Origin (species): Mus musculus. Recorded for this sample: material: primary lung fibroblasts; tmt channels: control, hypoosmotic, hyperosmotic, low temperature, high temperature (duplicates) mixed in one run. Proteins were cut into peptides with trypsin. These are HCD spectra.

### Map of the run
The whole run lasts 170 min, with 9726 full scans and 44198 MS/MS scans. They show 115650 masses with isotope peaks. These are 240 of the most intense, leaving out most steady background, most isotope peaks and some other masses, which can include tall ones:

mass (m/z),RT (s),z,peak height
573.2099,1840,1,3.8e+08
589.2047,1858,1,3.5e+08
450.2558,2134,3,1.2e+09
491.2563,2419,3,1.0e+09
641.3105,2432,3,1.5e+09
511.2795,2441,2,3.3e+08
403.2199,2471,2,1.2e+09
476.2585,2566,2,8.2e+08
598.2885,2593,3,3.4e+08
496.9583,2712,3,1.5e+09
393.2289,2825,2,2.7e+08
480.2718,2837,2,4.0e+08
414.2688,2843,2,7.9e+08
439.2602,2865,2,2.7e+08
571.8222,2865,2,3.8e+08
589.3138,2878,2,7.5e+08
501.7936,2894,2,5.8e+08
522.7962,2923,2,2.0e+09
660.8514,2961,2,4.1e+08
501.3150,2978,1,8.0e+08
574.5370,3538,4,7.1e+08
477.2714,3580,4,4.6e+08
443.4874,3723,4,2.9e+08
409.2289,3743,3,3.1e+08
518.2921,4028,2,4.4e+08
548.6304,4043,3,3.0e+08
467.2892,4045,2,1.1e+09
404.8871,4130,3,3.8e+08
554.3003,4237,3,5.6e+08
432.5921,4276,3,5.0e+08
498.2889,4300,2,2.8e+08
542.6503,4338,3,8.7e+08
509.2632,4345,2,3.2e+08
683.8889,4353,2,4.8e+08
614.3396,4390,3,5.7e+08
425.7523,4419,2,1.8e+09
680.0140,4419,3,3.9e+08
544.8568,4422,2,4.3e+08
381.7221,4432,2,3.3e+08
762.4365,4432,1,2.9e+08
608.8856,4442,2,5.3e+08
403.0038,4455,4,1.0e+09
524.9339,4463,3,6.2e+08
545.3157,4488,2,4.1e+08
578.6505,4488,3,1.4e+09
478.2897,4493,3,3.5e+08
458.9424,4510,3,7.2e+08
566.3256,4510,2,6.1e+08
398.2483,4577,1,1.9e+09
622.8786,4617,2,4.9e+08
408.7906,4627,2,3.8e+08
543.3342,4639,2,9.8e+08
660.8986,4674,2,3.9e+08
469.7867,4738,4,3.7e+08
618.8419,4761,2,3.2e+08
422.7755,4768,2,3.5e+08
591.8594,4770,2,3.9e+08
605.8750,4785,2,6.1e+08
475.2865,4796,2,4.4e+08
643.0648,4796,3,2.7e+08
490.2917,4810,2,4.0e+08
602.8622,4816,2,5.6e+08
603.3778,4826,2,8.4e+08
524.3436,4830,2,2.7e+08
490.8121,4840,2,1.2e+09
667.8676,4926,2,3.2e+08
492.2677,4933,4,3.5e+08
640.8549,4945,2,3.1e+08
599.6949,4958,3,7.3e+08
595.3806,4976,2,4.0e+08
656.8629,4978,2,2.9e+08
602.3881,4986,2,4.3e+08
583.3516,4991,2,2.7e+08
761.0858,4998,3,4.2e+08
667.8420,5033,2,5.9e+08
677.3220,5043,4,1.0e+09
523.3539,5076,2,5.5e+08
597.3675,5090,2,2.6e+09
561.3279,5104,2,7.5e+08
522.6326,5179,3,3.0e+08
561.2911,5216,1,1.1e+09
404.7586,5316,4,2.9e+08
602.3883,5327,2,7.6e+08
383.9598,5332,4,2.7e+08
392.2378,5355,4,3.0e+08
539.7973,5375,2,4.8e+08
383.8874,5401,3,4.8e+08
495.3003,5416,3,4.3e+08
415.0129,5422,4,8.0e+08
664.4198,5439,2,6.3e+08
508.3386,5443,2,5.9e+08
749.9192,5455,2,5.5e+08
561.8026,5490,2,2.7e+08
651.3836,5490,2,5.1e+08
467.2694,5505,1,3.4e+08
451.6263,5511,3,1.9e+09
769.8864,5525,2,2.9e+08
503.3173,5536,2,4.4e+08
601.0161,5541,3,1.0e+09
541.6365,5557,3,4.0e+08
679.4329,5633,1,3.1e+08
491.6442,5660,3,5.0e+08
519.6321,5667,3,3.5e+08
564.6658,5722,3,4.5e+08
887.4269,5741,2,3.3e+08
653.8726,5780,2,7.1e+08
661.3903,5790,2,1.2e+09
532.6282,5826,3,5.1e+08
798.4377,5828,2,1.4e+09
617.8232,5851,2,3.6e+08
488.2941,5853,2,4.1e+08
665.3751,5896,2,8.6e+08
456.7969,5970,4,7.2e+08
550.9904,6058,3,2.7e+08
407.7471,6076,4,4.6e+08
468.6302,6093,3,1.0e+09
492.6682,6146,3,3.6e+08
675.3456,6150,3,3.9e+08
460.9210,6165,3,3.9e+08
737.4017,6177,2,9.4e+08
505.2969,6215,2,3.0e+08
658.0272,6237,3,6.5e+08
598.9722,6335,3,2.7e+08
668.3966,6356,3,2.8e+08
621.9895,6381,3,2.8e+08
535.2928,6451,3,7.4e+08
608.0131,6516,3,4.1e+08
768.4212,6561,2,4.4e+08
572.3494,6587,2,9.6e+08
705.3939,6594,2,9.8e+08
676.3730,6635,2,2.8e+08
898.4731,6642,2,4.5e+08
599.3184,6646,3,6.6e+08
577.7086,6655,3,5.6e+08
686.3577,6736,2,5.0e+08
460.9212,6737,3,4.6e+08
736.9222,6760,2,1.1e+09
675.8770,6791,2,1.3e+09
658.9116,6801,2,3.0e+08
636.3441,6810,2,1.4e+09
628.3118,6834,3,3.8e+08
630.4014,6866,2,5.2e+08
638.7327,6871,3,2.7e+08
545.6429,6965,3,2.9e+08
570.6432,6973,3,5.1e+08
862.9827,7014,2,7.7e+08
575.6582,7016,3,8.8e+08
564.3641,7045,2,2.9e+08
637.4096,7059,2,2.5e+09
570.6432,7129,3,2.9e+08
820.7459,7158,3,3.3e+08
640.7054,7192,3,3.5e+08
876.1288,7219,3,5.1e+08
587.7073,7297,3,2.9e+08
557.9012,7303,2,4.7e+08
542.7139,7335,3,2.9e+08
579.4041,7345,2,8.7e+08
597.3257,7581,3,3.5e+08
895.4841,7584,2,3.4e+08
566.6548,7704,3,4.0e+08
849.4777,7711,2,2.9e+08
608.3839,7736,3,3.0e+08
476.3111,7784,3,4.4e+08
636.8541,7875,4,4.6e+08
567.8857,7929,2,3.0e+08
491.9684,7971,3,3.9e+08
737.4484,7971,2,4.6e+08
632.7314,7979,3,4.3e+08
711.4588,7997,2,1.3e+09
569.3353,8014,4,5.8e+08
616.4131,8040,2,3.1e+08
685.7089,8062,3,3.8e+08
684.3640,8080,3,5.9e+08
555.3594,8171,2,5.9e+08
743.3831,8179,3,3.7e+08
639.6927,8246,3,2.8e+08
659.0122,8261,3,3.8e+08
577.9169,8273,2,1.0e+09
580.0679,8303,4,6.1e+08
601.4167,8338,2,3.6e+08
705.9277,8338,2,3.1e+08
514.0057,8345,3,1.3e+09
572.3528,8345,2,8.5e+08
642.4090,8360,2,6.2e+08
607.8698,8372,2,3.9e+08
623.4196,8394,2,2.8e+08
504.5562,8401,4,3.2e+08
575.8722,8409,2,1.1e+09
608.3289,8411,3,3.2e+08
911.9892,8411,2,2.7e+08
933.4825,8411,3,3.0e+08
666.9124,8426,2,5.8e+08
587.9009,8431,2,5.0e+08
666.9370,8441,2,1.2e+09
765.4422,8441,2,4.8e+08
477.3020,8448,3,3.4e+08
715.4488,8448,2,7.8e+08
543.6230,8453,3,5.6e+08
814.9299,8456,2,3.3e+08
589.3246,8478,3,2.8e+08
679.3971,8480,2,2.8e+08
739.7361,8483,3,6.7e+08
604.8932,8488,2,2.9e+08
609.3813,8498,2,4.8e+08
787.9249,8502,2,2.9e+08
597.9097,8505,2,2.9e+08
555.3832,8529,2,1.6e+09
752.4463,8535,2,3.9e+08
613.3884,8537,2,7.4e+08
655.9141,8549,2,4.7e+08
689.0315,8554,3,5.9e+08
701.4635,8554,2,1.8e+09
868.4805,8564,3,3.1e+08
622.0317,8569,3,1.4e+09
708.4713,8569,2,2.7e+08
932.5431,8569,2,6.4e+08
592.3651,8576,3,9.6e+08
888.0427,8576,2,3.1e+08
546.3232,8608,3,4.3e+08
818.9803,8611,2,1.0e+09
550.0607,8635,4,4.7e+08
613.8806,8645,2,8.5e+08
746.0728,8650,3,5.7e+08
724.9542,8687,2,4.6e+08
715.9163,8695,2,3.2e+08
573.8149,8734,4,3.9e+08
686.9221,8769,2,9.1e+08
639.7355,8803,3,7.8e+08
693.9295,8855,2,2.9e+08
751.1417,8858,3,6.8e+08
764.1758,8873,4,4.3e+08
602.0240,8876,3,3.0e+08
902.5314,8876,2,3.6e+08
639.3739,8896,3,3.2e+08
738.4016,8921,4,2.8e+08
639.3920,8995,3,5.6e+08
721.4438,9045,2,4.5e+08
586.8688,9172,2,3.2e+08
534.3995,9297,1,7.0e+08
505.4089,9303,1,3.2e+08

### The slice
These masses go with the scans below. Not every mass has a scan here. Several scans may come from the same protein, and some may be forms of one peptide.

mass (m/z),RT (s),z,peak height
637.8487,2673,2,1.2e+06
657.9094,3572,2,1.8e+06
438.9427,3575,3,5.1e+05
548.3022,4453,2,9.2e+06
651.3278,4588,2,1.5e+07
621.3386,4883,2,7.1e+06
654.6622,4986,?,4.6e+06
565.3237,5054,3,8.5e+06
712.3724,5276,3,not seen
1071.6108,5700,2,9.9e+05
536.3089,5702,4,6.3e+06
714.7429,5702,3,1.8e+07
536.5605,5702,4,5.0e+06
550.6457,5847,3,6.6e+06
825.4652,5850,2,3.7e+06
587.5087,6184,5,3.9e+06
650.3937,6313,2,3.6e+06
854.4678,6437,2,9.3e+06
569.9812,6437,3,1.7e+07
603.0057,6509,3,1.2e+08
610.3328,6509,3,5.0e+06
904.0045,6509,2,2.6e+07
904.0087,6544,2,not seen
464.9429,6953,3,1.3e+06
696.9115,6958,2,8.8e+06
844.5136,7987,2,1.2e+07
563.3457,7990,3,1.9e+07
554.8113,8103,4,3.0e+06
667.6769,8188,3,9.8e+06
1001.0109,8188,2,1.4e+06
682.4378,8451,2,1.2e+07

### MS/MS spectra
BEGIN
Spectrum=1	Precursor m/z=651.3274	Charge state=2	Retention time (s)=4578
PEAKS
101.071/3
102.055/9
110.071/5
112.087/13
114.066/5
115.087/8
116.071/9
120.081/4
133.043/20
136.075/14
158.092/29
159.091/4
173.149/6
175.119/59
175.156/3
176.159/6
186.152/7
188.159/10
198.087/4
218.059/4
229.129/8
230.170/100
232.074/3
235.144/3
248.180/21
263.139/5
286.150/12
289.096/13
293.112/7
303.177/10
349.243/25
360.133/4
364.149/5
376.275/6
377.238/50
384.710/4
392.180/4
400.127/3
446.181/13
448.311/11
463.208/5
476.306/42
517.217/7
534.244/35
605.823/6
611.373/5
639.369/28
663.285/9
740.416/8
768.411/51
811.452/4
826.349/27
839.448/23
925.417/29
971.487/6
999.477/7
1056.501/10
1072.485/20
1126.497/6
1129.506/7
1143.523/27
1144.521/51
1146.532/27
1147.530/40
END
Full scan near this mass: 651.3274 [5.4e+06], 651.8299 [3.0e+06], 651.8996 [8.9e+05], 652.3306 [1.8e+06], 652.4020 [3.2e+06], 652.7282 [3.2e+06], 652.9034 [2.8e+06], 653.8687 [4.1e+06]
Fragment assignments:
  175.119 y1
  303.177 y3
  463.208 y4
  534.244 y5
  663.285 y6
  826.349 y7
  925.417 y8
  377.238 b1
  476.306 b2
  639.369 b3
  768.411 b4
  839.448 b5
  999.477 b6
  1056.501 b7
  158.092 y1-NH3
  229.129 y2-NH3
  286.150 y3-NH3
  446.181 y4-NH3
  517.217 y5-NH3
  349.243 a1
  448.311 a2
  611.373 a3
  740.416 a4
  811.452 a5
  971.487 a6
  218.059 internal C[Carbamidomethyl]G
  232.074 internal AC[Carbamidomethyl]
  235.144 internal VY-CO
  263.139 internal VY
  289.096 internal AC[Carbamidomethyl]G
  293.112 internal YE
  360.133 internal AC[Carbamidomethyl]GA
  364.149 internal YEA
  392.180 internal VYE
  102.055 imm. E
  112.087 imm. R-NH3
  120.081 imm. F
  133.043 imm. C(cam)
  136.075 imm. Y
  230.170 whole tag
Call: [TMT6plex]-FVYEAC[Carbamidomethyl]GAR (confidence 99%)
Source protein: DDB1- and CUL4-associated factor 8 (Dcaf8, Q8N7N5)

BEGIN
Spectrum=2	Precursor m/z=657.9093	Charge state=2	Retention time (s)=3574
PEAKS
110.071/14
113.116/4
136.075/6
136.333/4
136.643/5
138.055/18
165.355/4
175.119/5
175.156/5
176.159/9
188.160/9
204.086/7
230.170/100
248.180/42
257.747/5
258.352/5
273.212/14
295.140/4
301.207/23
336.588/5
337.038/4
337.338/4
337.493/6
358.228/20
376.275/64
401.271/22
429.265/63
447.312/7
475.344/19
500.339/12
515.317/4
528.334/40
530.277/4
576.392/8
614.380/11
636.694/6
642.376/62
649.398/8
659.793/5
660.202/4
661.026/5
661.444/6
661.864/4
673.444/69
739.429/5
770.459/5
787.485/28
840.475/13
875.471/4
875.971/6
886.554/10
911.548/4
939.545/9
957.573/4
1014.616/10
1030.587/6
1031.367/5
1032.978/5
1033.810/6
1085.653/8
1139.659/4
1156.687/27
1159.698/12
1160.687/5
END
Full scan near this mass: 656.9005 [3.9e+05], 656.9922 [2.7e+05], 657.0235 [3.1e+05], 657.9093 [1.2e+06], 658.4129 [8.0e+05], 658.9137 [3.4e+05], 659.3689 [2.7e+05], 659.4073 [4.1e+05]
Fragment assignments:
  376.275 y1
  475.344 y2
  576.392 y3
  673.444 y4
  787.485 y5
  886.554 y6
  1014.616 y8
  301.207 b1
  358.228 b2
  429.265 b3
  528.334 b4
  642.376 b5
  739.429 b6
  840.475 b7
  939.545 b8
  770.459 y5-NH3
  273.212 a1
  401.271 a3
  500.339 a4
  614.380 a5
  911.548 a8
  649.398 precursor-NH3++
  230.170 whole tag
Call: [TMT6plex]-AGAVNPTVK[TMT6plex] (confidence 99%)
Source protein: Dipeptidyl peptidase 4 (Dpp4, P28843)

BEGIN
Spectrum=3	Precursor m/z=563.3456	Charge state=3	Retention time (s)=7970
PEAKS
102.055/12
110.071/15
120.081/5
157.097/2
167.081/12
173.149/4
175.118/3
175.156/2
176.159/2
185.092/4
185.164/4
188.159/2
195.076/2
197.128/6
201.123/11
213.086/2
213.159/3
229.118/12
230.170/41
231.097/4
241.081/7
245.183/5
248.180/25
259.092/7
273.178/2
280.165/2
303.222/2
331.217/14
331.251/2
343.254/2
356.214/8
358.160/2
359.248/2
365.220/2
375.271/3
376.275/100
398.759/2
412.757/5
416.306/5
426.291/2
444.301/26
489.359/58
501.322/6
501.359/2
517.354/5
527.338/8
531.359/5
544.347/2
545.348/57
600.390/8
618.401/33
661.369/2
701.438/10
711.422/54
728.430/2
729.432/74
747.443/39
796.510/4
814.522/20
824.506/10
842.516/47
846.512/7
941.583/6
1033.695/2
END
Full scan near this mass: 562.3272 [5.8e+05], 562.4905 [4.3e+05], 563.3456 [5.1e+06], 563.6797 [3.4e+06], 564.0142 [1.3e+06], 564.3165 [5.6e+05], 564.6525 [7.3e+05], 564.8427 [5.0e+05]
Fragment assignments:
  376.275 y1
  489.359 y2
  245.183 y2++
  618.401 y3
  747.443 y4
  846.512 y5
  331.217 b1
  444.301 b2
  545.348 b3
  729.432 b5
  842.516 b6
  941.583 b7
  359.248 y1-NH3
  600.390 y3-H2O
  365.220 y4-H2O++
  426.291 b2-H2O
  527.338 b3-H2O
  711.422 b5-H2O
  824.506 b6-H2O
  303.222 a1
  416.306 a2
  517.354 a3
  701.438 a5
  814.522 a6
  157.097 internal PS-CO
  167.081 internal PS-H2O
  185.092 internal PS
  185.164 internal LV-CO
  201.123 internal SL
  213.159 internal LV
  229.118 internal VE
  231.097 internal EE-CO
  241.081 internal EE-H2O
  259.092 internal EE
  358.160 internal VEE
  102.055 imm. E
  230.170 whole tag
Call: [TMT6plex]-TITPSLVEELK[TMT6plex] (confidence 99%)
Source protein: Serine protease HTRA3 (Htra3, Q9D236)

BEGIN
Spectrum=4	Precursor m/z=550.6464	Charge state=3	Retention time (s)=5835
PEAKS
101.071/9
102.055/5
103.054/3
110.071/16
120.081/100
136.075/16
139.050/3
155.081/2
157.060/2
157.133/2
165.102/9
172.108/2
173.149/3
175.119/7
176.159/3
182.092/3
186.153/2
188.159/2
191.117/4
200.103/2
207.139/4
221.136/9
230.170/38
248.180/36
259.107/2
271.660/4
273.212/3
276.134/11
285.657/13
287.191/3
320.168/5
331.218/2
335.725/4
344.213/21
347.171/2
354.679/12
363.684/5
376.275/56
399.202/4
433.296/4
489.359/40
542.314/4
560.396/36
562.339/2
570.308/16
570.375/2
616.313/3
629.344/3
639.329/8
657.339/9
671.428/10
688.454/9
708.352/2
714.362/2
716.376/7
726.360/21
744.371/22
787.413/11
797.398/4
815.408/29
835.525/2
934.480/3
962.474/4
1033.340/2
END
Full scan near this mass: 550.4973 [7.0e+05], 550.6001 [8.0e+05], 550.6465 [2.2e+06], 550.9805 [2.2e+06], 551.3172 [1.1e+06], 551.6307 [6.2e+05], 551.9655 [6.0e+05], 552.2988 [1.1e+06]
Fragment assignments:
  376.275 y1
  489.359 y2
  560.396 y3
  688.454 y4
  835.525 y5
  287.191 b1
  344.213 b2
  570.308 b4
  657.339 b5
  744.371 b6
  815.408 b7
  962.474 b8
  671.428 y4-NH3
  639.329 b5-H2O
  726.360 b6-H2O
  797.398 b7-H2O
  542.314 a4
  629.344 a5
  716.376 a6
  787.413 a7
  934.480 a8
  155.081 internal GP
  172.108 internal QA-CO
  200.103 internal QA
  276.134 internal FQ
  347.171 internal AFQ
  101.071 imm. Q
  102.055 imm. E
  120.081 imm. F
  230.170 whole tag
Call: [TMT6plex]-GGPESSAFQALK[TMT6plex] (confidence 99%)
Source protein: Interferon gamma inducible protein 47 (Ifi47, Q99M59)

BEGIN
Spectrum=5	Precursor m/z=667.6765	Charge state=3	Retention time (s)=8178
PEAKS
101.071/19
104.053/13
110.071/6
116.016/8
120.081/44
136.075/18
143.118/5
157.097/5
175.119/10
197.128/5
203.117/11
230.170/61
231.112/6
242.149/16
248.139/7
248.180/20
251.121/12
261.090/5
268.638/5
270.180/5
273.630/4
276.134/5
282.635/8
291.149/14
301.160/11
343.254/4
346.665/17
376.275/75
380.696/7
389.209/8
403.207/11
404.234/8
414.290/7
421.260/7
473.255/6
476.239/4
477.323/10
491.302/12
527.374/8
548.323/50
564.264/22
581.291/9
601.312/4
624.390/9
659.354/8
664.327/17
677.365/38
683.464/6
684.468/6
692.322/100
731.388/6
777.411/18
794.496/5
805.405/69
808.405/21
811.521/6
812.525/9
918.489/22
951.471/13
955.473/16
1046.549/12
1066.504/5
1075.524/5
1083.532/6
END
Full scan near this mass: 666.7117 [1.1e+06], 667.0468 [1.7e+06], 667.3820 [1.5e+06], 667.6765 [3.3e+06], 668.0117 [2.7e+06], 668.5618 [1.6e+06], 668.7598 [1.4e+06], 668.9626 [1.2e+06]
Fragment assignments:
  376.275 y1
  491.302 y2
  548.323 y3
  677.365 y4
  808.405 y5
  955.473 y6
  1083.532 y7
  404.234 b2
  564.264 b3
  692.322 b4
  805.405 b5
  918.489 b6
  1046.549 b7
  659.354 y4-H2O
  1066.504 y7-NH3
  664.327 a4
  777.411 a5
  242.149 internal QI
  248.139 internal QF-CO
  261.090 internal ME
  276.134 internal QF
  101.071 imm. Q
  104.053 imm. M
  120.081 imm. F
  230.170 whole tag
Call: [TMT6plex]-SSC[Carbamidomethyl]QIIQFMEGDK[TMT6plex] (confidence 99%)
Source protein: DDB1- and CUL4-associated factor 8 (Dcaf8, Q8N7N5)

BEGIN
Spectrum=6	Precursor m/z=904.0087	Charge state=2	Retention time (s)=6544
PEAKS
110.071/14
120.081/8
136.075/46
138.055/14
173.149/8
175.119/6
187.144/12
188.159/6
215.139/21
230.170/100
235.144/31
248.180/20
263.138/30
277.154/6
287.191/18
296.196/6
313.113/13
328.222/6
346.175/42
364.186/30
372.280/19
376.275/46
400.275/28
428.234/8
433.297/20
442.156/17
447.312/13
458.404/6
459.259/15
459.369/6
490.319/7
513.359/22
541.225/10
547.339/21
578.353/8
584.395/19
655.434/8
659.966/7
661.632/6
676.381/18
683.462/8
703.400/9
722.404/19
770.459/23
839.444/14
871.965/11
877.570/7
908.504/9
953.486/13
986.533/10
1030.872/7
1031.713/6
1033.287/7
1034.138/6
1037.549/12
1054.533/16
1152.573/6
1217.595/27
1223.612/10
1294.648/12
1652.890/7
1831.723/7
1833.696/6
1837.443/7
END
Fragment assignments:
  376.275 y1
  447.312 y2
  578.353 y3
  722.404 y5
  908.504 y7
  1037.549 y8
  1152.573 y9
  1223.612 y10
  1294.648 y11
  287.191 b1
  400.275 b2
  513.359 b3
  584.395 b4
  655.434 b5
  770.459 b6
  986.533 b8
  372.280 a2
  230.170 whole tag
Call: [TMT6plex]-GILAADESVGSMAK[TMT6plex] (confidence 99%)
Source protein: Fructose-bisphosphate aldolase C (Aldoc, P05063)

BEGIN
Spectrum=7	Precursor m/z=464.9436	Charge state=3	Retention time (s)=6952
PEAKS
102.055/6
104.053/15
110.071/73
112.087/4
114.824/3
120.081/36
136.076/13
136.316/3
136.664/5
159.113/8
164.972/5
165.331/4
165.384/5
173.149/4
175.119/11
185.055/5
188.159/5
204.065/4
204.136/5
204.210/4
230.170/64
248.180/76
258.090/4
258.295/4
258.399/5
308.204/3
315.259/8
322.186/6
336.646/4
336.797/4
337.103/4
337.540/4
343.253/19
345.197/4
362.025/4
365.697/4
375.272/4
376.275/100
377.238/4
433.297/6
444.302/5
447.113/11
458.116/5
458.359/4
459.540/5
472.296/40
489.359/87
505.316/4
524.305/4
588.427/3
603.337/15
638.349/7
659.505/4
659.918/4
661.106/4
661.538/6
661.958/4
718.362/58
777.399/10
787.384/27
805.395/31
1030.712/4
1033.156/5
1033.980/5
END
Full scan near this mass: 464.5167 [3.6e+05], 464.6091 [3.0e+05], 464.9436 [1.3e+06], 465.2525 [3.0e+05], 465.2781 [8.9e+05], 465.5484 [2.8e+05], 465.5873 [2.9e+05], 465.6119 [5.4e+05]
Fragment assignments:
  376.275 y1
  489.359 y2
  588.427 y3
  343.253 b1
  472.296 b2
  603.337 b3
  718.362 b4
  805.395 b5
  787.384 b5-H2O
  315.259 a1
  444.302 a2
  777.399 a5
  102.055 imm. E
  104.053 imm. M
  230.170 whole tag
Call: [TMT6plex]-LEMDSVLK[TMT6plex] (confidence 99%)
Source protein: Protein crumbs homolog 2 (Crb2, Q80YA8)

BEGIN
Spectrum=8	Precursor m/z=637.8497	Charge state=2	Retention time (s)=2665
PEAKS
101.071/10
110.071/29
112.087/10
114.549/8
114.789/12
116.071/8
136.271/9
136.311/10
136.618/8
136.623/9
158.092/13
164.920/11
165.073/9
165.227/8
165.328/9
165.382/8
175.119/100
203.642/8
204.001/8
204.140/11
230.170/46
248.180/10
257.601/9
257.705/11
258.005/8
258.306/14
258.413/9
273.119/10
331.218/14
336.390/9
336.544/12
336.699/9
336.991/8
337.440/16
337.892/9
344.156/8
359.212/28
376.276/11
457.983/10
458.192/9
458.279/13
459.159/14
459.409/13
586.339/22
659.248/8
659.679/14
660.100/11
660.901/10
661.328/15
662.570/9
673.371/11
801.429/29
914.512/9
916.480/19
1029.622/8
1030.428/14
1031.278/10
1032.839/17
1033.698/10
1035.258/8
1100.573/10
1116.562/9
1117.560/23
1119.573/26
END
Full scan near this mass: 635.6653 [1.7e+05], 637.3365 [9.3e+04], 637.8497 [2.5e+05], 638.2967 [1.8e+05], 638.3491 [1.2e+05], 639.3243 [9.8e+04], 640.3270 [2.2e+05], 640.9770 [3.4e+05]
Fragment assignments:
  175.119 y1
  916.480 y8
  359.212 b1
  458.279 b2
  586.339 b3
  673.371 b4
  801.429 b5
  914.512 b6
  1100.573 b8
  158.092 y1-NH3
  273.119 y2-NH3
  344.156 y3-NH3
  331.218 a1
  101.071 imm. Q
  112.087 imm. R-NH3
  230.170 whole tag
Call: [TMT6plex]-EVQSQLADR (confidence 99%)
Source protein: Protein CIP2A (Cip2a, Q8BWY9)

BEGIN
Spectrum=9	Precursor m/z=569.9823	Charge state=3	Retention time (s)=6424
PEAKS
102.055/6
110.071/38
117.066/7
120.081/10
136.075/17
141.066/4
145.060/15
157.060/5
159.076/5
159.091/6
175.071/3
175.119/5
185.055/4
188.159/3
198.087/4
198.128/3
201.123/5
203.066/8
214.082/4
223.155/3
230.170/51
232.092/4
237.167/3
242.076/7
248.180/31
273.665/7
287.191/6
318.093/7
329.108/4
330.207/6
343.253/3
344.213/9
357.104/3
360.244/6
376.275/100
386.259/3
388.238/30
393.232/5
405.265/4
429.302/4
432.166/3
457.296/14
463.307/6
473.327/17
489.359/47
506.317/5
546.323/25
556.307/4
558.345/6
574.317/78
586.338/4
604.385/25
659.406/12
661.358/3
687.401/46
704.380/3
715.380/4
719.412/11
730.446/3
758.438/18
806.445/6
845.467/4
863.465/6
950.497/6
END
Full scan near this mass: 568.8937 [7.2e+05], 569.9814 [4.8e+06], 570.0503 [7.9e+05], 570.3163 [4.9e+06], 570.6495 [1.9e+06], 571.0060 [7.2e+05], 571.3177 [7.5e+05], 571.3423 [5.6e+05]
Fragment assignments:
  376.275 y1
  489.359 y2
  604.385 y3
  719.412 y4
  806.445 y5
  863.465 y6
  950.497 y7
  287.191 b1
  388.238 b2
  574.317 b3
  687.401 b4
  758.438 b5
  845.467 b6
  556.307 b3-H2O
  360.244 a2
  546.323 a3
  659.406 a4
  730.446 a5
  117.066 internal SG-CO
  141.066 internal AS-H2O
  145.060 internal SG
  159.076 internal AS
  175.071 internal SD-CO
  185.055 internal SD-H2O
  203.066 internal SD
  214.082 internal SGS-H2O
  232.092 internal SGS
  318.093 internal SDD
  159.091 imm. W
  230.170 whole tag
Call: [TMT6plex]-GTWLASGSDDLK[TMT6plex] (confidence 99%)
Source protein: DDB1- and CUL4-associated factor 8 (Dcaf8, Q8N7N5)

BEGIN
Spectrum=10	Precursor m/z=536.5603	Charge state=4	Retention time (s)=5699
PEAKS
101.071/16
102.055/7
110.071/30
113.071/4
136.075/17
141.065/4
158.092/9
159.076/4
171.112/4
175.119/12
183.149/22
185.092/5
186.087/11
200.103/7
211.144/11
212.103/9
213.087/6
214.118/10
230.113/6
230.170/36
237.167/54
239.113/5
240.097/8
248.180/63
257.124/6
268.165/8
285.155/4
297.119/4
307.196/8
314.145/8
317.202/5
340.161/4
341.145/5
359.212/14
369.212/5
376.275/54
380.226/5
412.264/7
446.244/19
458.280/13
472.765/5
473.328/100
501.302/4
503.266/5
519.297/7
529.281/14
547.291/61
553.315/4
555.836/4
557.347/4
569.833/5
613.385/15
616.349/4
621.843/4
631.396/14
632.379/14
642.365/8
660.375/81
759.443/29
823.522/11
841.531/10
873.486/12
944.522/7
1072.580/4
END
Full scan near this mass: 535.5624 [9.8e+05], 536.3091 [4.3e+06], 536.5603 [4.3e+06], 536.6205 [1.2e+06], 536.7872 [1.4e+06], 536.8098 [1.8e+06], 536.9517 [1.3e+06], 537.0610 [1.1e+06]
Fragment assignments:
  376.275 y1
  473.328 y2
  237.167 y2++
  631.396 y4
  841.531 y6
  317.202 b1
  446.244 b2
  547.291 b3
  660.375 b4
  759.443 b5
  873.486 b6
  944.522 b7
  1072.580 b8
  557.347 y3-NH3
  613.385 y4-H2O
  307.196 y4-H2O++
  823.522 y6-H2O
  412.264 y6-H2O++
  529.281 b3-H2O
  642.365 b4-H2O
  519.297 a3
  632.379 a4
  141.065 internal GT-H2O
  158.092 internal NA-CO
  159.076 internal GT
  171.112 internal LG
  183.149 internal PL-CO
  186.087 internal NA
  200.103 internal AQ
  211.144 internal PL
  212.103 internal QT-H2O
  214.118 internal VN
  230.113 internal QT
  257.124 internal QQ
  268.165 internal PLG
  285.155 internal VNA
  314.145 internal NAQ
  369.212 internal TPLG
  101.071 imm. Q
  102.055 imm. E
  230.170 whole tag
Call: [TMT6plex]-SETLVNAQQTPLGTPK[TMT6plex] picked at isotope +1 (confidence 99%)
Source protein: Paralemmin-1 (Palm, Q9Z0P4)

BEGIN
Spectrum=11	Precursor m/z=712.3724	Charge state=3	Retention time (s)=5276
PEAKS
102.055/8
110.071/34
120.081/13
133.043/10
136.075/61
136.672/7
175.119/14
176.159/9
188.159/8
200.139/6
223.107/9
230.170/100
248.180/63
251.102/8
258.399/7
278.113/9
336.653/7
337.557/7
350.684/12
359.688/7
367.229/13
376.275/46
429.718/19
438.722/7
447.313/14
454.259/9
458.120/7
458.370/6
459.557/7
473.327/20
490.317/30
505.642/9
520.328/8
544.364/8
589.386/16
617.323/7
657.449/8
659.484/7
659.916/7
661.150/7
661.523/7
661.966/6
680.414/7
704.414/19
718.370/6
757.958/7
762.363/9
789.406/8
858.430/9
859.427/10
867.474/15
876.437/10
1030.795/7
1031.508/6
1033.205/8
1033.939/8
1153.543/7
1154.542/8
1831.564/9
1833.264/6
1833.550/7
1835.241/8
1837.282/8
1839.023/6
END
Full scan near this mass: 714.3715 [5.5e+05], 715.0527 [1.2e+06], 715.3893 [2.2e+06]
Fragment assignments:
  376.275 y1
  490.317 y2
  589.386 y3
  704.414 y4
  867.474 y5
  367.229 b1
  454.259 b2
  617.323 b3
  718.370 b4
  359.688 b4++
  789.406 b5
  876.437 b6
  438.722 b6++
  1153.543 b8
  350.684 b4-H2O++
  858.430 b6-H2O
  429.718 b6-H2O++
  110.071 imm. H
  136.075 imm. Y
  230.170 whole tag
  859.427 b6-H2O 13C
  1154.542 b8 13C
Call: [TMT6plex]-HSYTASYNIYDVNK[TMT6plex] picked at isotope +2 (confidence 99%)
Source protein: Dipeptidyl peptidase 4 (Dpp4, P28843)

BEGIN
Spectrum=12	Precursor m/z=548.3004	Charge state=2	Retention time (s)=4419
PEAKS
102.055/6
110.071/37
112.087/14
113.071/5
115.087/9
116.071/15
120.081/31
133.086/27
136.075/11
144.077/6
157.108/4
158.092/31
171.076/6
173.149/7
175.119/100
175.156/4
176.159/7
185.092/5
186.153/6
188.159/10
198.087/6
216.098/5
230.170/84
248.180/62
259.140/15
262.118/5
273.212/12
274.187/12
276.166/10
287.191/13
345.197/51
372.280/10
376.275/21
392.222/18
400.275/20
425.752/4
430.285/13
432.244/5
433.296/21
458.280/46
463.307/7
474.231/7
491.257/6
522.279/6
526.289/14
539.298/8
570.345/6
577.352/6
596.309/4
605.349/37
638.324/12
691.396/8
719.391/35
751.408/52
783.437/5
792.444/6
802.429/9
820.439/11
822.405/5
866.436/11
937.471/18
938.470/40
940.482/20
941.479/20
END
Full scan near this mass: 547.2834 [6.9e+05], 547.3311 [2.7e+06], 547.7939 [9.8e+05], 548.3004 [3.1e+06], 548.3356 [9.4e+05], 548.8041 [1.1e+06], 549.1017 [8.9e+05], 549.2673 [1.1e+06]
Fragment assignments:
  175.119 y1
  276.166 y2
  491.257 y4
  638.324 y5
  751.408 y6
  345.197 b1
  458.280 b2
  605.349 b3
  719.391 b4
  820.439 b5
  157.108 y1-H2O
  158.092 y1-NH3
  259.140 y2-NH3
  474.231 y4-NH3
  802.429 b5-H2O
  430.285 a2
  577.352 a3
  691.396 a4
  792.444 a5
  539.298 precursor-H2O++
  198.087 internal NT-H2O
  216.098 internal NT
  262.118 internal FN
  112.087 imm. R-NH3
  120.081 imm. F
  230.170 whole tag
Call: [TMT6plex]-DIFNTTR (confidence 99%)
Source protein: Piezo-type mechanosensitive ion channel component 1 (Piezo1, E2JF22)

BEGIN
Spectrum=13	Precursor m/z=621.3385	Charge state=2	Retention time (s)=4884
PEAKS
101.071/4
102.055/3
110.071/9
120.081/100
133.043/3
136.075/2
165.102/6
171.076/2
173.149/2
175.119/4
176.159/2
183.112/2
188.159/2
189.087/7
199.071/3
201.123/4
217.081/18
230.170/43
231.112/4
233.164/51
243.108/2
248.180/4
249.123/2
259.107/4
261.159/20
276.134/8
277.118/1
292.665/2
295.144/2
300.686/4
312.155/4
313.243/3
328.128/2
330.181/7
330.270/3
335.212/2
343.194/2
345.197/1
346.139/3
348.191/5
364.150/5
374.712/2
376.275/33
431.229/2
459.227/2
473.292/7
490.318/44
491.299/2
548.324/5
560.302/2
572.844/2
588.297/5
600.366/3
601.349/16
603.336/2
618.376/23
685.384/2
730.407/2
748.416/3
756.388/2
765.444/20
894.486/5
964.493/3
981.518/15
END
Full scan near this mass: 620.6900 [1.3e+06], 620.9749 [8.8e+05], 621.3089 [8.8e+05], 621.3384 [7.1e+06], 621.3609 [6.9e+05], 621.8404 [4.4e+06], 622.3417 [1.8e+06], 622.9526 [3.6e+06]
Fragment assignments:
  376.275 y1
  490.318 y2
  618.376 y3
  765.444 y4
  894.486 y5
  981.518 y6
  261.159 b2
  348.191 b3
  473.292 y2-NH3
  600.366 y3-H2O
  601.349 y3-NH3
  748.416 y4-NH3
  374.712 y4-NH3++
  964.493 y6-NH3
  330.181 b3-H2O
  459.227 b4-H2O
  233.164 a2
  183.112 internal LS-H2O
  189.087 internal SE-CO
  199.071 internal SE-H2O
  201.123 internal LS
  217.081 internal SE
  243.108 internal QN
  249.123 internal EF-CO
  259.107 internal EF-H2O
  276.134 internal FQ
  277.118 internal EF
  346.139 internal SEF-H2O
  364.150 internal SEF
  101.071 imm. Q
  102.055 imm. E
  120.081 imm. F
  230.170 whole tag
Call: FLSEFQNK[TMT6plex] (confidence 99%)
Source protein: Serine protease HTRA3 (Htra3, Q9D236)

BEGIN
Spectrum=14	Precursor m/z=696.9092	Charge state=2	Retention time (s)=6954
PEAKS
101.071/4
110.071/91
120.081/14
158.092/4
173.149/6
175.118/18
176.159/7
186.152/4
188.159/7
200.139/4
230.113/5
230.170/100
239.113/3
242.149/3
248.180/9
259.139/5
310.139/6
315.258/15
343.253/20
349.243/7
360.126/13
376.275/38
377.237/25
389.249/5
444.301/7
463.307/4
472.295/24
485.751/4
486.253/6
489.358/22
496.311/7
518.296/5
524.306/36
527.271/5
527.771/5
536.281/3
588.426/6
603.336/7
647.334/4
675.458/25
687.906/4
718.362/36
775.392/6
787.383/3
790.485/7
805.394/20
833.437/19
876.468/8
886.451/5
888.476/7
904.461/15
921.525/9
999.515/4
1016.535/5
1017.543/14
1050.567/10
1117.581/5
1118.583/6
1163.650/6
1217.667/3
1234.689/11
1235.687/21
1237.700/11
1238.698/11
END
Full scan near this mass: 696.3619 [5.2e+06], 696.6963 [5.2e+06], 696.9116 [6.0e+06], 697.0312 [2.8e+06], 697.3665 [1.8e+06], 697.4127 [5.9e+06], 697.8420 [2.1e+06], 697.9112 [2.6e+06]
The same neutral mass as scan 7, in a different charge state and at about the same time. The peaks in common include that scan's b1, b2, b3, b4, b5, y1, y2 and y3.
Fragment assignments:
  376.275 y1
  489.358 y2
  588.426 y3
  675.458 y4
  790.485 y5
  921.525 y6
  1050.567 y7
  343.253 b1
  472.295 b2
  603.336 b3
  718.362 b4
  805.394 b5
  904.461 b6
  1017.543 b7
  787.383 b5-H2O
  886.451 b6-H2O
  315.258 a1
  444.301 a2
  876.468 a6
  687.906 precursor-H2O++
  230.170 whole tag
Call: [TMT6plex]-LEMDSVLK[TMT6plex] (confidence 99%)
Source protein: Protein crumbs homolog 2 (Crb2, Q80YA8)
Probably mixed in: [TMT6plex]-FFPPDHTQLQEELTR (3+, m/z 696.36): y1 175.118, y3 389.249, y4 518.296, b2 524.306, y5 647.334, y6 775.392, b5 833.437, y7 888.476, y8 1016.535, y9 1117.581

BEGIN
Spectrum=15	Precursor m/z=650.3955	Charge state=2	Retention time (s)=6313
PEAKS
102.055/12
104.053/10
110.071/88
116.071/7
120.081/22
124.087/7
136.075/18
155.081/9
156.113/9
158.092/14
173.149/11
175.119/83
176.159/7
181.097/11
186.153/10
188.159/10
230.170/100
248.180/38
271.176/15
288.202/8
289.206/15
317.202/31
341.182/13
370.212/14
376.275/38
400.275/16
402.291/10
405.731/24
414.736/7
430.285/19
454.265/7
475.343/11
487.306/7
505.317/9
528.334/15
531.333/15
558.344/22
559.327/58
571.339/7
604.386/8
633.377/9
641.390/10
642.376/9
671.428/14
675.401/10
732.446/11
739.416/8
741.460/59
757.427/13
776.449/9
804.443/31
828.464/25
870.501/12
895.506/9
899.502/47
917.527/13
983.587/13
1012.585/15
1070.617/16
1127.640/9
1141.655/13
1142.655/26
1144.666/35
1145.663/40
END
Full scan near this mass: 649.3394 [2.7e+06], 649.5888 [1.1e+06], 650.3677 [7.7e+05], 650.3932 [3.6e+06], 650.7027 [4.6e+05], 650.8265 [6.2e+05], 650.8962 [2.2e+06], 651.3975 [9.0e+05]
Fragment assignments:
  175.119 y1
  288.202 y2
  741.460 y7
  870.501 y8
  983.587 y9
  317.202 b1
  430.285 b2
  559.327 b3
  757.427 b5
  828.464 b6
  899.502 b7
  1012.585 b8
  158.092 y1-NH3
  271.176 y2-NH3
  739.416 b5-H2O
  289.206 a1
  402.291 a2
  531.333 a3
  641.390 precursor-H2O++
  341.182 internal PTAA
  454.265 internal PTAAL
  102.055 imm. E
  230.170 whole tag
Call: [TMT6plex]-SLEPTAALLR (confidence 99%)
Source protein: Protein CIP2A (Cip2a, Q8BWY9)

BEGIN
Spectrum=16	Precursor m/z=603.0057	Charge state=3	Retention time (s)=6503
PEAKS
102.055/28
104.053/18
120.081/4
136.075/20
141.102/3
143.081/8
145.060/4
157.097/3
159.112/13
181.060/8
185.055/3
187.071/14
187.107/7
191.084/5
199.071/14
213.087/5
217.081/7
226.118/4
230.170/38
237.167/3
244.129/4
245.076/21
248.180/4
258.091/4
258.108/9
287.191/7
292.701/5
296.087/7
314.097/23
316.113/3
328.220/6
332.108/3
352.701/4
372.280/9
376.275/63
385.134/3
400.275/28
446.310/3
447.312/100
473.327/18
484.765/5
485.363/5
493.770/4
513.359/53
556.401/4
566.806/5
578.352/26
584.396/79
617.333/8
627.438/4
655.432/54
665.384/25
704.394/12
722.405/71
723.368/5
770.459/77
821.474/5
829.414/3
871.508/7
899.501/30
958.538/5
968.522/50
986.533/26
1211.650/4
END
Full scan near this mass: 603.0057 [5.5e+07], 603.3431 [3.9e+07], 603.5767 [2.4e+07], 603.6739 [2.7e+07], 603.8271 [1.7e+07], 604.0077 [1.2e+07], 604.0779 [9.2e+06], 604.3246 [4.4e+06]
Same neutral mass as scan 6, in a different charge state. Recurring here: scan 6's b4, b5, b6, b8, y1, y2, y3 and y5.
Fragment assignments:
  376.275 y1
  447.312 y2
  578.352 y3
  665.384 y4
  722.405 y5
  821.474 y6
  287.191 b1
  400.275 b2
  513.359 b3
  584.396 b4
  655.432 b5
  770.459 b6
  899.501 b7
  986.533 b8
  704.394 y5-H2O
  352.701 y5-H2O++
  968.522 b8-H2O
  1211.650 b11-H2O
  372.280 a2
  485.363 a3
  556.401 a4
  627.438 a5
  871.508 a7
  958.538 a8
  143.081 internal AA
  145.060 internal GS
  157.097 internal VG
  159.112 internal SV-CO
  187.071 internal AD
  187.107 internal SV
  199.071 internal ES-H2O
  217.081 internal ES
  226.118 internal SVG-H2O
  244.129 internal SVG
  245.076 internal DE
  258.108 internal AAD
  314.097 internal DES-H2O
  316.113 internal ADE
  332.108 internal DES
  102.055 imm. E
  104.053 imm. M
  230.170 whole tag
Call: [TMT6plex]-GILAADESVGSMAK[TMT6plex] (confidence 99%)
Source protein: Fructose-bisphosphate aldolase C (Aldoc, P05063)

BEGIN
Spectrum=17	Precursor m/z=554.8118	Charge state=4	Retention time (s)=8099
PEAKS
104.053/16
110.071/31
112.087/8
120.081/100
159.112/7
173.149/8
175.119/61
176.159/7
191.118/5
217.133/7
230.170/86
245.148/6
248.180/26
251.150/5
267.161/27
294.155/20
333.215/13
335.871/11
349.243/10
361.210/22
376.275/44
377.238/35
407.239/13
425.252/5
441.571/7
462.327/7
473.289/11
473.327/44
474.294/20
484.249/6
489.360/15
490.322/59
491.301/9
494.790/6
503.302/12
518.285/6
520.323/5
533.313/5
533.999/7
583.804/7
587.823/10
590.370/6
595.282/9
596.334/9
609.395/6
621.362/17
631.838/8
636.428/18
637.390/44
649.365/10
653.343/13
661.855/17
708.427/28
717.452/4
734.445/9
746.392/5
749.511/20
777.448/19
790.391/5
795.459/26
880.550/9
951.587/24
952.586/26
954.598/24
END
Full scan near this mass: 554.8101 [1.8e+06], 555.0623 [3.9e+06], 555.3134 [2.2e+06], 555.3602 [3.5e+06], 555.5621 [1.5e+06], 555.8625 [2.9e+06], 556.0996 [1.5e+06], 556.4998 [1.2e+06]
Fragment assignments:
  175.119 y1
  533.313 y4
  267.161 y4++
  503.302 y6++
  335.871 y6+++
  596.334 y8++
  661.855 y9++
  441.571 y9+++
  377.238 b1
  490.322 b2
  637.390 b3
  708.427 b4
  795.459 b5
  494.790 y6-NH3++
  587.823 y8-NH3++
  653.343 y9-NH3++
  746.392 y11-NH3++
  777.448 b5-H2O
  349.243 a1
  462.327 a2
  609.395 a3
  473.289 internal DK[TMT6plex]
  104.053 imm. M
  112.087 imm. R-NH3
  120.081 imm. F
  230.170 whole tag
Call: [TMT6plex]-FLFASVMADK[TMT6plex]DTTRR (confidence 99%)
Source protein: Sortilin (Sort1, Q6PHU5)

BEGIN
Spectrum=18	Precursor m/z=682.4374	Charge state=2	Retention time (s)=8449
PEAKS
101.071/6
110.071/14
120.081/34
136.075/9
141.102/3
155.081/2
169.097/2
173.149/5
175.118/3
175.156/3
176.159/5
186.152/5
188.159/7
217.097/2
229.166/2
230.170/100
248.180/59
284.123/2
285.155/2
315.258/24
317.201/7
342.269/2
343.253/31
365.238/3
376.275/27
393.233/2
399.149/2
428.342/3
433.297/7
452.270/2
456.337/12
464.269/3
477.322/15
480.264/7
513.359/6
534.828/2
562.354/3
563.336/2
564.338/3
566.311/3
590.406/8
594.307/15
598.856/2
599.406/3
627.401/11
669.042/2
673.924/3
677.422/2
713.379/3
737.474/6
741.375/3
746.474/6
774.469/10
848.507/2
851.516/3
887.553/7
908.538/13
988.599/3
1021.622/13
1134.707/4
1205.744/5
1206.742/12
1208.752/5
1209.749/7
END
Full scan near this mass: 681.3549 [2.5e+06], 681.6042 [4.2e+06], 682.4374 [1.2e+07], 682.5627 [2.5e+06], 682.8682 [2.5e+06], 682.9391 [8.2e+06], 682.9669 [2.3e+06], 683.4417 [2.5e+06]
Fragment assignments:
  376.275 y1
  477.322 y2
  590.406 y3
  737.474 y4
  851.516 y5
  908.538 y6
  1021.622 y7
  343.253 b1
  456.337 b2
  513.359 b3
  627.401 b4
  774.469 b5
  887.553 b6
  988.599 b7
  315.258 a1
  428.342 a2
  599.406 a4
  746.474 a5
  673.924 precursor-NH3++
  285.155 internal LGN
  120.081 imm. F
  230.170 whole tag
Call: [TMT6plex]-ILGNFLTK[TMT6plex] (confidence 99%)
Source protein: Piezo-type mechanosensitive ion channel component 1 (Piezo1, E2JF22)

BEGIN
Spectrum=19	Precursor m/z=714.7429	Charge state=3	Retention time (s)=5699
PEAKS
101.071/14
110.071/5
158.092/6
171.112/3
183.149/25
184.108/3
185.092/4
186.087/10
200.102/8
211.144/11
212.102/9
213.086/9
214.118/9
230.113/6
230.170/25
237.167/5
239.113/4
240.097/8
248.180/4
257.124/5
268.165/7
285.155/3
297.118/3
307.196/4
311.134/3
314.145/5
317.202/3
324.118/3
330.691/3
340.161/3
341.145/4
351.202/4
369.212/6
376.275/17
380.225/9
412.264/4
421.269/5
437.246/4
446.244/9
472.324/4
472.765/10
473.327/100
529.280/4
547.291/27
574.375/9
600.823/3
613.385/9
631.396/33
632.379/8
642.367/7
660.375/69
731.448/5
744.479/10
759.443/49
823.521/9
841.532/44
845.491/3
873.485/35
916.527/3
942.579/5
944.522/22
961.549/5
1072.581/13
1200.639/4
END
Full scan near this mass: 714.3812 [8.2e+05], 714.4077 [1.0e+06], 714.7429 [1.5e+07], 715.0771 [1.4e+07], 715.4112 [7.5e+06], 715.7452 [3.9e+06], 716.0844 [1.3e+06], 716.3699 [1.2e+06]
Fragment assignments:
  376.275 y1
  473.327 y2
  237.167 y2++
  574.375 y3
  631.396 y4
  744.479 y5
  841.532 y6
  421.269 y6++
  942.579 y7
  317.202 b1
  446.244 b2
  547.291 b3
  660.375 b4
  759.443 b5
  873.485 b6
  944.522 b7
  1072.581 b8
  1200.639 b9
  613.385 y4-H2O
  307.196 y4-H2O++
  823.521 y6-H2O
  412.264 y6-H2O++
  529.280 b3-H2O
  642.367 b4-H2O
  632.379 a4
  731.448 a5
  845.491 a6
  916.527 a7
  158.092 internal NA-CO
  171.112 internal LG
  183.149 internal PL-CO
  186.087 internal NA
  200.102 internal AQ
  211.144 internal PL
  212.102 internal QT-H2O
  214.118 internal VN
  230.113 internal QT
  257.124 internal QQ
  268.165 internal PLG
  285.155 internal VNA
  314.145 internal NAQ
  369.212 internal TPLG
  101.071 imm. Q
  230.170 whole tag
Call: [TMT6plex]-SETLVNAQQTPLGTPK[TMT6plex] (confidence 99%)
Source protein: Paralemmin-1 (Palm, Q9Z0P4)

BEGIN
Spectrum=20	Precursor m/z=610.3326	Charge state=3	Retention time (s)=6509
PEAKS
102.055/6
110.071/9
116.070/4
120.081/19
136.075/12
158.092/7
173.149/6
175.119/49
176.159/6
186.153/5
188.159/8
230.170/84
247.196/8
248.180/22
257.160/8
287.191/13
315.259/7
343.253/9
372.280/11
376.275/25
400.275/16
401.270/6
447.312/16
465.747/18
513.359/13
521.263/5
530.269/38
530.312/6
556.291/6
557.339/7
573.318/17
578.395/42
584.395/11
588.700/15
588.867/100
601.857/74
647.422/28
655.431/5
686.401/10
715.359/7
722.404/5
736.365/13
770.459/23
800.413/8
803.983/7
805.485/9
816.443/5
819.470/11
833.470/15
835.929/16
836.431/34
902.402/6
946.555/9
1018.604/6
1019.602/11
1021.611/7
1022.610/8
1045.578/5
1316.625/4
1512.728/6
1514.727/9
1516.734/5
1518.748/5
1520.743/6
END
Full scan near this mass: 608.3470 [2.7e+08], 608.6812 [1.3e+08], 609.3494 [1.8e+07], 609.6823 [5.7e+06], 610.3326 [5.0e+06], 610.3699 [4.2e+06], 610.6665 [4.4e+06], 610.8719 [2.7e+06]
Against scan 6, the neutral mass is about 21.97 Da heavier. The peaks in common include scan 6's b2, b3, b4, b5, b6, y1, y2 and y5. Moved by the same mass: that scan's y11 to 1316.625.
Fragment assignments:
  376.275 y1
  447.312 y2
  722.404 y5
  530.269 y8++
  1316.625 y11
  715.359 y12++
  287.191 b1
  400.275 b2
  513.359 b3
  584.395 b4
  655.431 b5
  770.459 b6
  521.263 y8-H2O++
  372.280 a2
  230.170 whole tag
Call: [TMT6plex]-GILAADESVGSMAK[TMT6plex] with a sodium ion in place of a proton (+21.982 Da); the site is not settled (confidence 90%)
Source protein: Fructose-bisphosphate aldolase C (Aldoc, P05063)

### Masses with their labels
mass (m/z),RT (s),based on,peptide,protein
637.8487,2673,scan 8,[TMT6plex]-EVQSQLADR,Cip2a
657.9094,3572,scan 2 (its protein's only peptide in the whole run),[TMT6plex]-AGAVNPTVK[TMT6plex],Dpp4 (rests on one peptide)
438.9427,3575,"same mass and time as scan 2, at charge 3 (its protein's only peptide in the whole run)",[TMT6plex]-AGAVNPTVK[TMT6plex],Dpp4 (rests on one peptide)
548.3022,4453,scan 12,[TMT6plex]-DIFNTTR,Piezo1
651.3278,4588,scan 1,[TMT6plex]-FVYEAC[Carbamidomethyl]GAR,Dcaf8
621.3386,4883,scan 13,FLSEFQNK[TMT6plex],Htra3
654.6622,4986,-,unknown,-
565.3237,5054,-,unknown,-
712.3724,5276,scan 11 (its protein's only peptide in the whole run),[TMT6plex]-HSYTASYNIYDVNK[TMT6plex] picked at isotope +2,Dpp4 (rests on one peptide)
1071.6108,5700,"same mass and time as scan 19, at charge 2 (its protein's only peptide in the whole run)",[TMT6plex]-SETLVNAQQTPLGTPK[TMT6plex],Palm (rests on one peptide)
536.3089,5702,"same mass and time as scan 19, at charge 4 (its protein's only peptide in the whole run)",[TMT6plex]-SETLVNAQQTPLGTPK[TMT6plex],Palm (rests on one peptide)
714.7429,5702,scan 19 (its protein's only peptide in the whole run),[TMT6plex]-SETLVNAQQTPLGTPK[TMT6plex],Palm (rests on one peptide)
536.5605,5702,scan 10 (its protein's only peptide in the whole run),[TMT6plex]-SETLVNAQQTPLGTPK[TMT6plex] picked at isotope +1,Palm (rests on one peptide)
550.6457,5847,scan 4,[TMT6plex]-GGPESSAFQALK[TMT6plex],Ifi47
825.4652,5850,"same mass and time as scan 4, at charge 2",[TMT6plex]-GGPESSAFQALK[TMT6plex],Ifi47
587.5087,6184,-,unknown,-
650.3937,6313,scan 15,[TMT6plex]-SLEPTAALLR,Cip2a
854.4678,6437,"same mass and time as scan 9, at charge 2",[TMT6plex]-GTWLASGSDDLK[TMT6plex],Dcaf8
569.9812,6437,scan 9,[TMT6plex]-GTWLASGSDDLK[TMT6plex],Dcaf8
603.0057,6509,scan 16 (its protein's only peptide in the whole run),[TMT6plex]-GILAADESVGSMAK[TMT6plex],Aldoc (rests on one peptide)
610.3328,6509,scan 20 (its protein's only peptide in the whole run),"[TMT6plex]-GILAADESVGSMAK[TMT6plex], carrying a sodium ion in place of a proton (+21.982 Da) at an undetermined site",Aldoc (rests on one peptide)
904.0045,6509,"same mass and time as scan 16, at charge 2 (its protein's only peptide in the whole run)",[TMT6plex]-GILAADESVGSMAK[TMT6plex],Aldoc (rests on one peptide)
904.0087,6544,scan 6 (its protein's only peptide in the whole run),[TMT6plex]-GILAADESVGSMAK[TMT6plex],Aldoc (rests on one peptide)
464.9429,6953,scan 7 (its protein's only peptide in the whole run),[TMT6plex]-LEMDSVLK[TMT6plex],Crb2 (rests on one peptide)
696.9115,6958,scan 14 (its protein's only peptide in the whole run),[TMT6plex]-LEMDSVLK[TMT6plex],Crb2 (rests on one peptide)
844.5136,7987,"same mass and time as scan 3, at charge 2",[TMT6plex]-TITPSLVEELK[TMT6plex],Htra3
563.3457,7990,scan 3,[TMT6plex]-TITPSLVEELK[TMT6plex],Htra3
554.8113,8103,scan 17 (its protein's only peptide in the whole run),[TMT6plex]-FLFASVMADK[TMT6plex]DTTRR,Sort1 (rests on one peptide)
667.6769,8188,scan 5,[TMT6plex]-SSC[Carbamidomethyl]QIIQFMEGDK[TMT6plex],Dcaf8
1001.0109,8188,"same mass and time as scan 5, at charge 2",[TMT6plex]-SSC[Carbamidomethyl]QIIQFMEGDK[TMT6plex],Dcaf8
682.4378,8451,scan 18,[TMT6plex]-ILGNFLTK[TMT6plex],Piezo1

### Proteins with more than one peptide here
- Scans 1, 5 and 9: 3 peptides of DDB1- and CUL4-associated factor 8 (Dcaf8, Q8N7N5). These scans cover residues 163-171, 199-210 and 459-471 of its 591 residues.
- Scans 2 and 11: 2 peptides of Dipeptidyl peptidase 4 (Dpp4, P28843). These scans cover residues 120-133 and 253-261 of its 760 residues.
- Scans 3 and 13: 2 peptides of Serine protease HTRA3 (Htra3, Q9D236). These scans cover residues 346-353 and 369-379 of its 459 residues.
- Scans 8 and 15: 2 peptides of Protein CIP2A (Cip2a, Q8BWY9). These scans cover residues 338-347 and 791-799 of its 907 residues.
- Scans 12 and 18: 2 peptides of Piezo-type mechanosensitive ion channel component 1 (Piezo1, E2JF22). These scans cover residues 114-120 and 2105-2112 of its 2547 residues.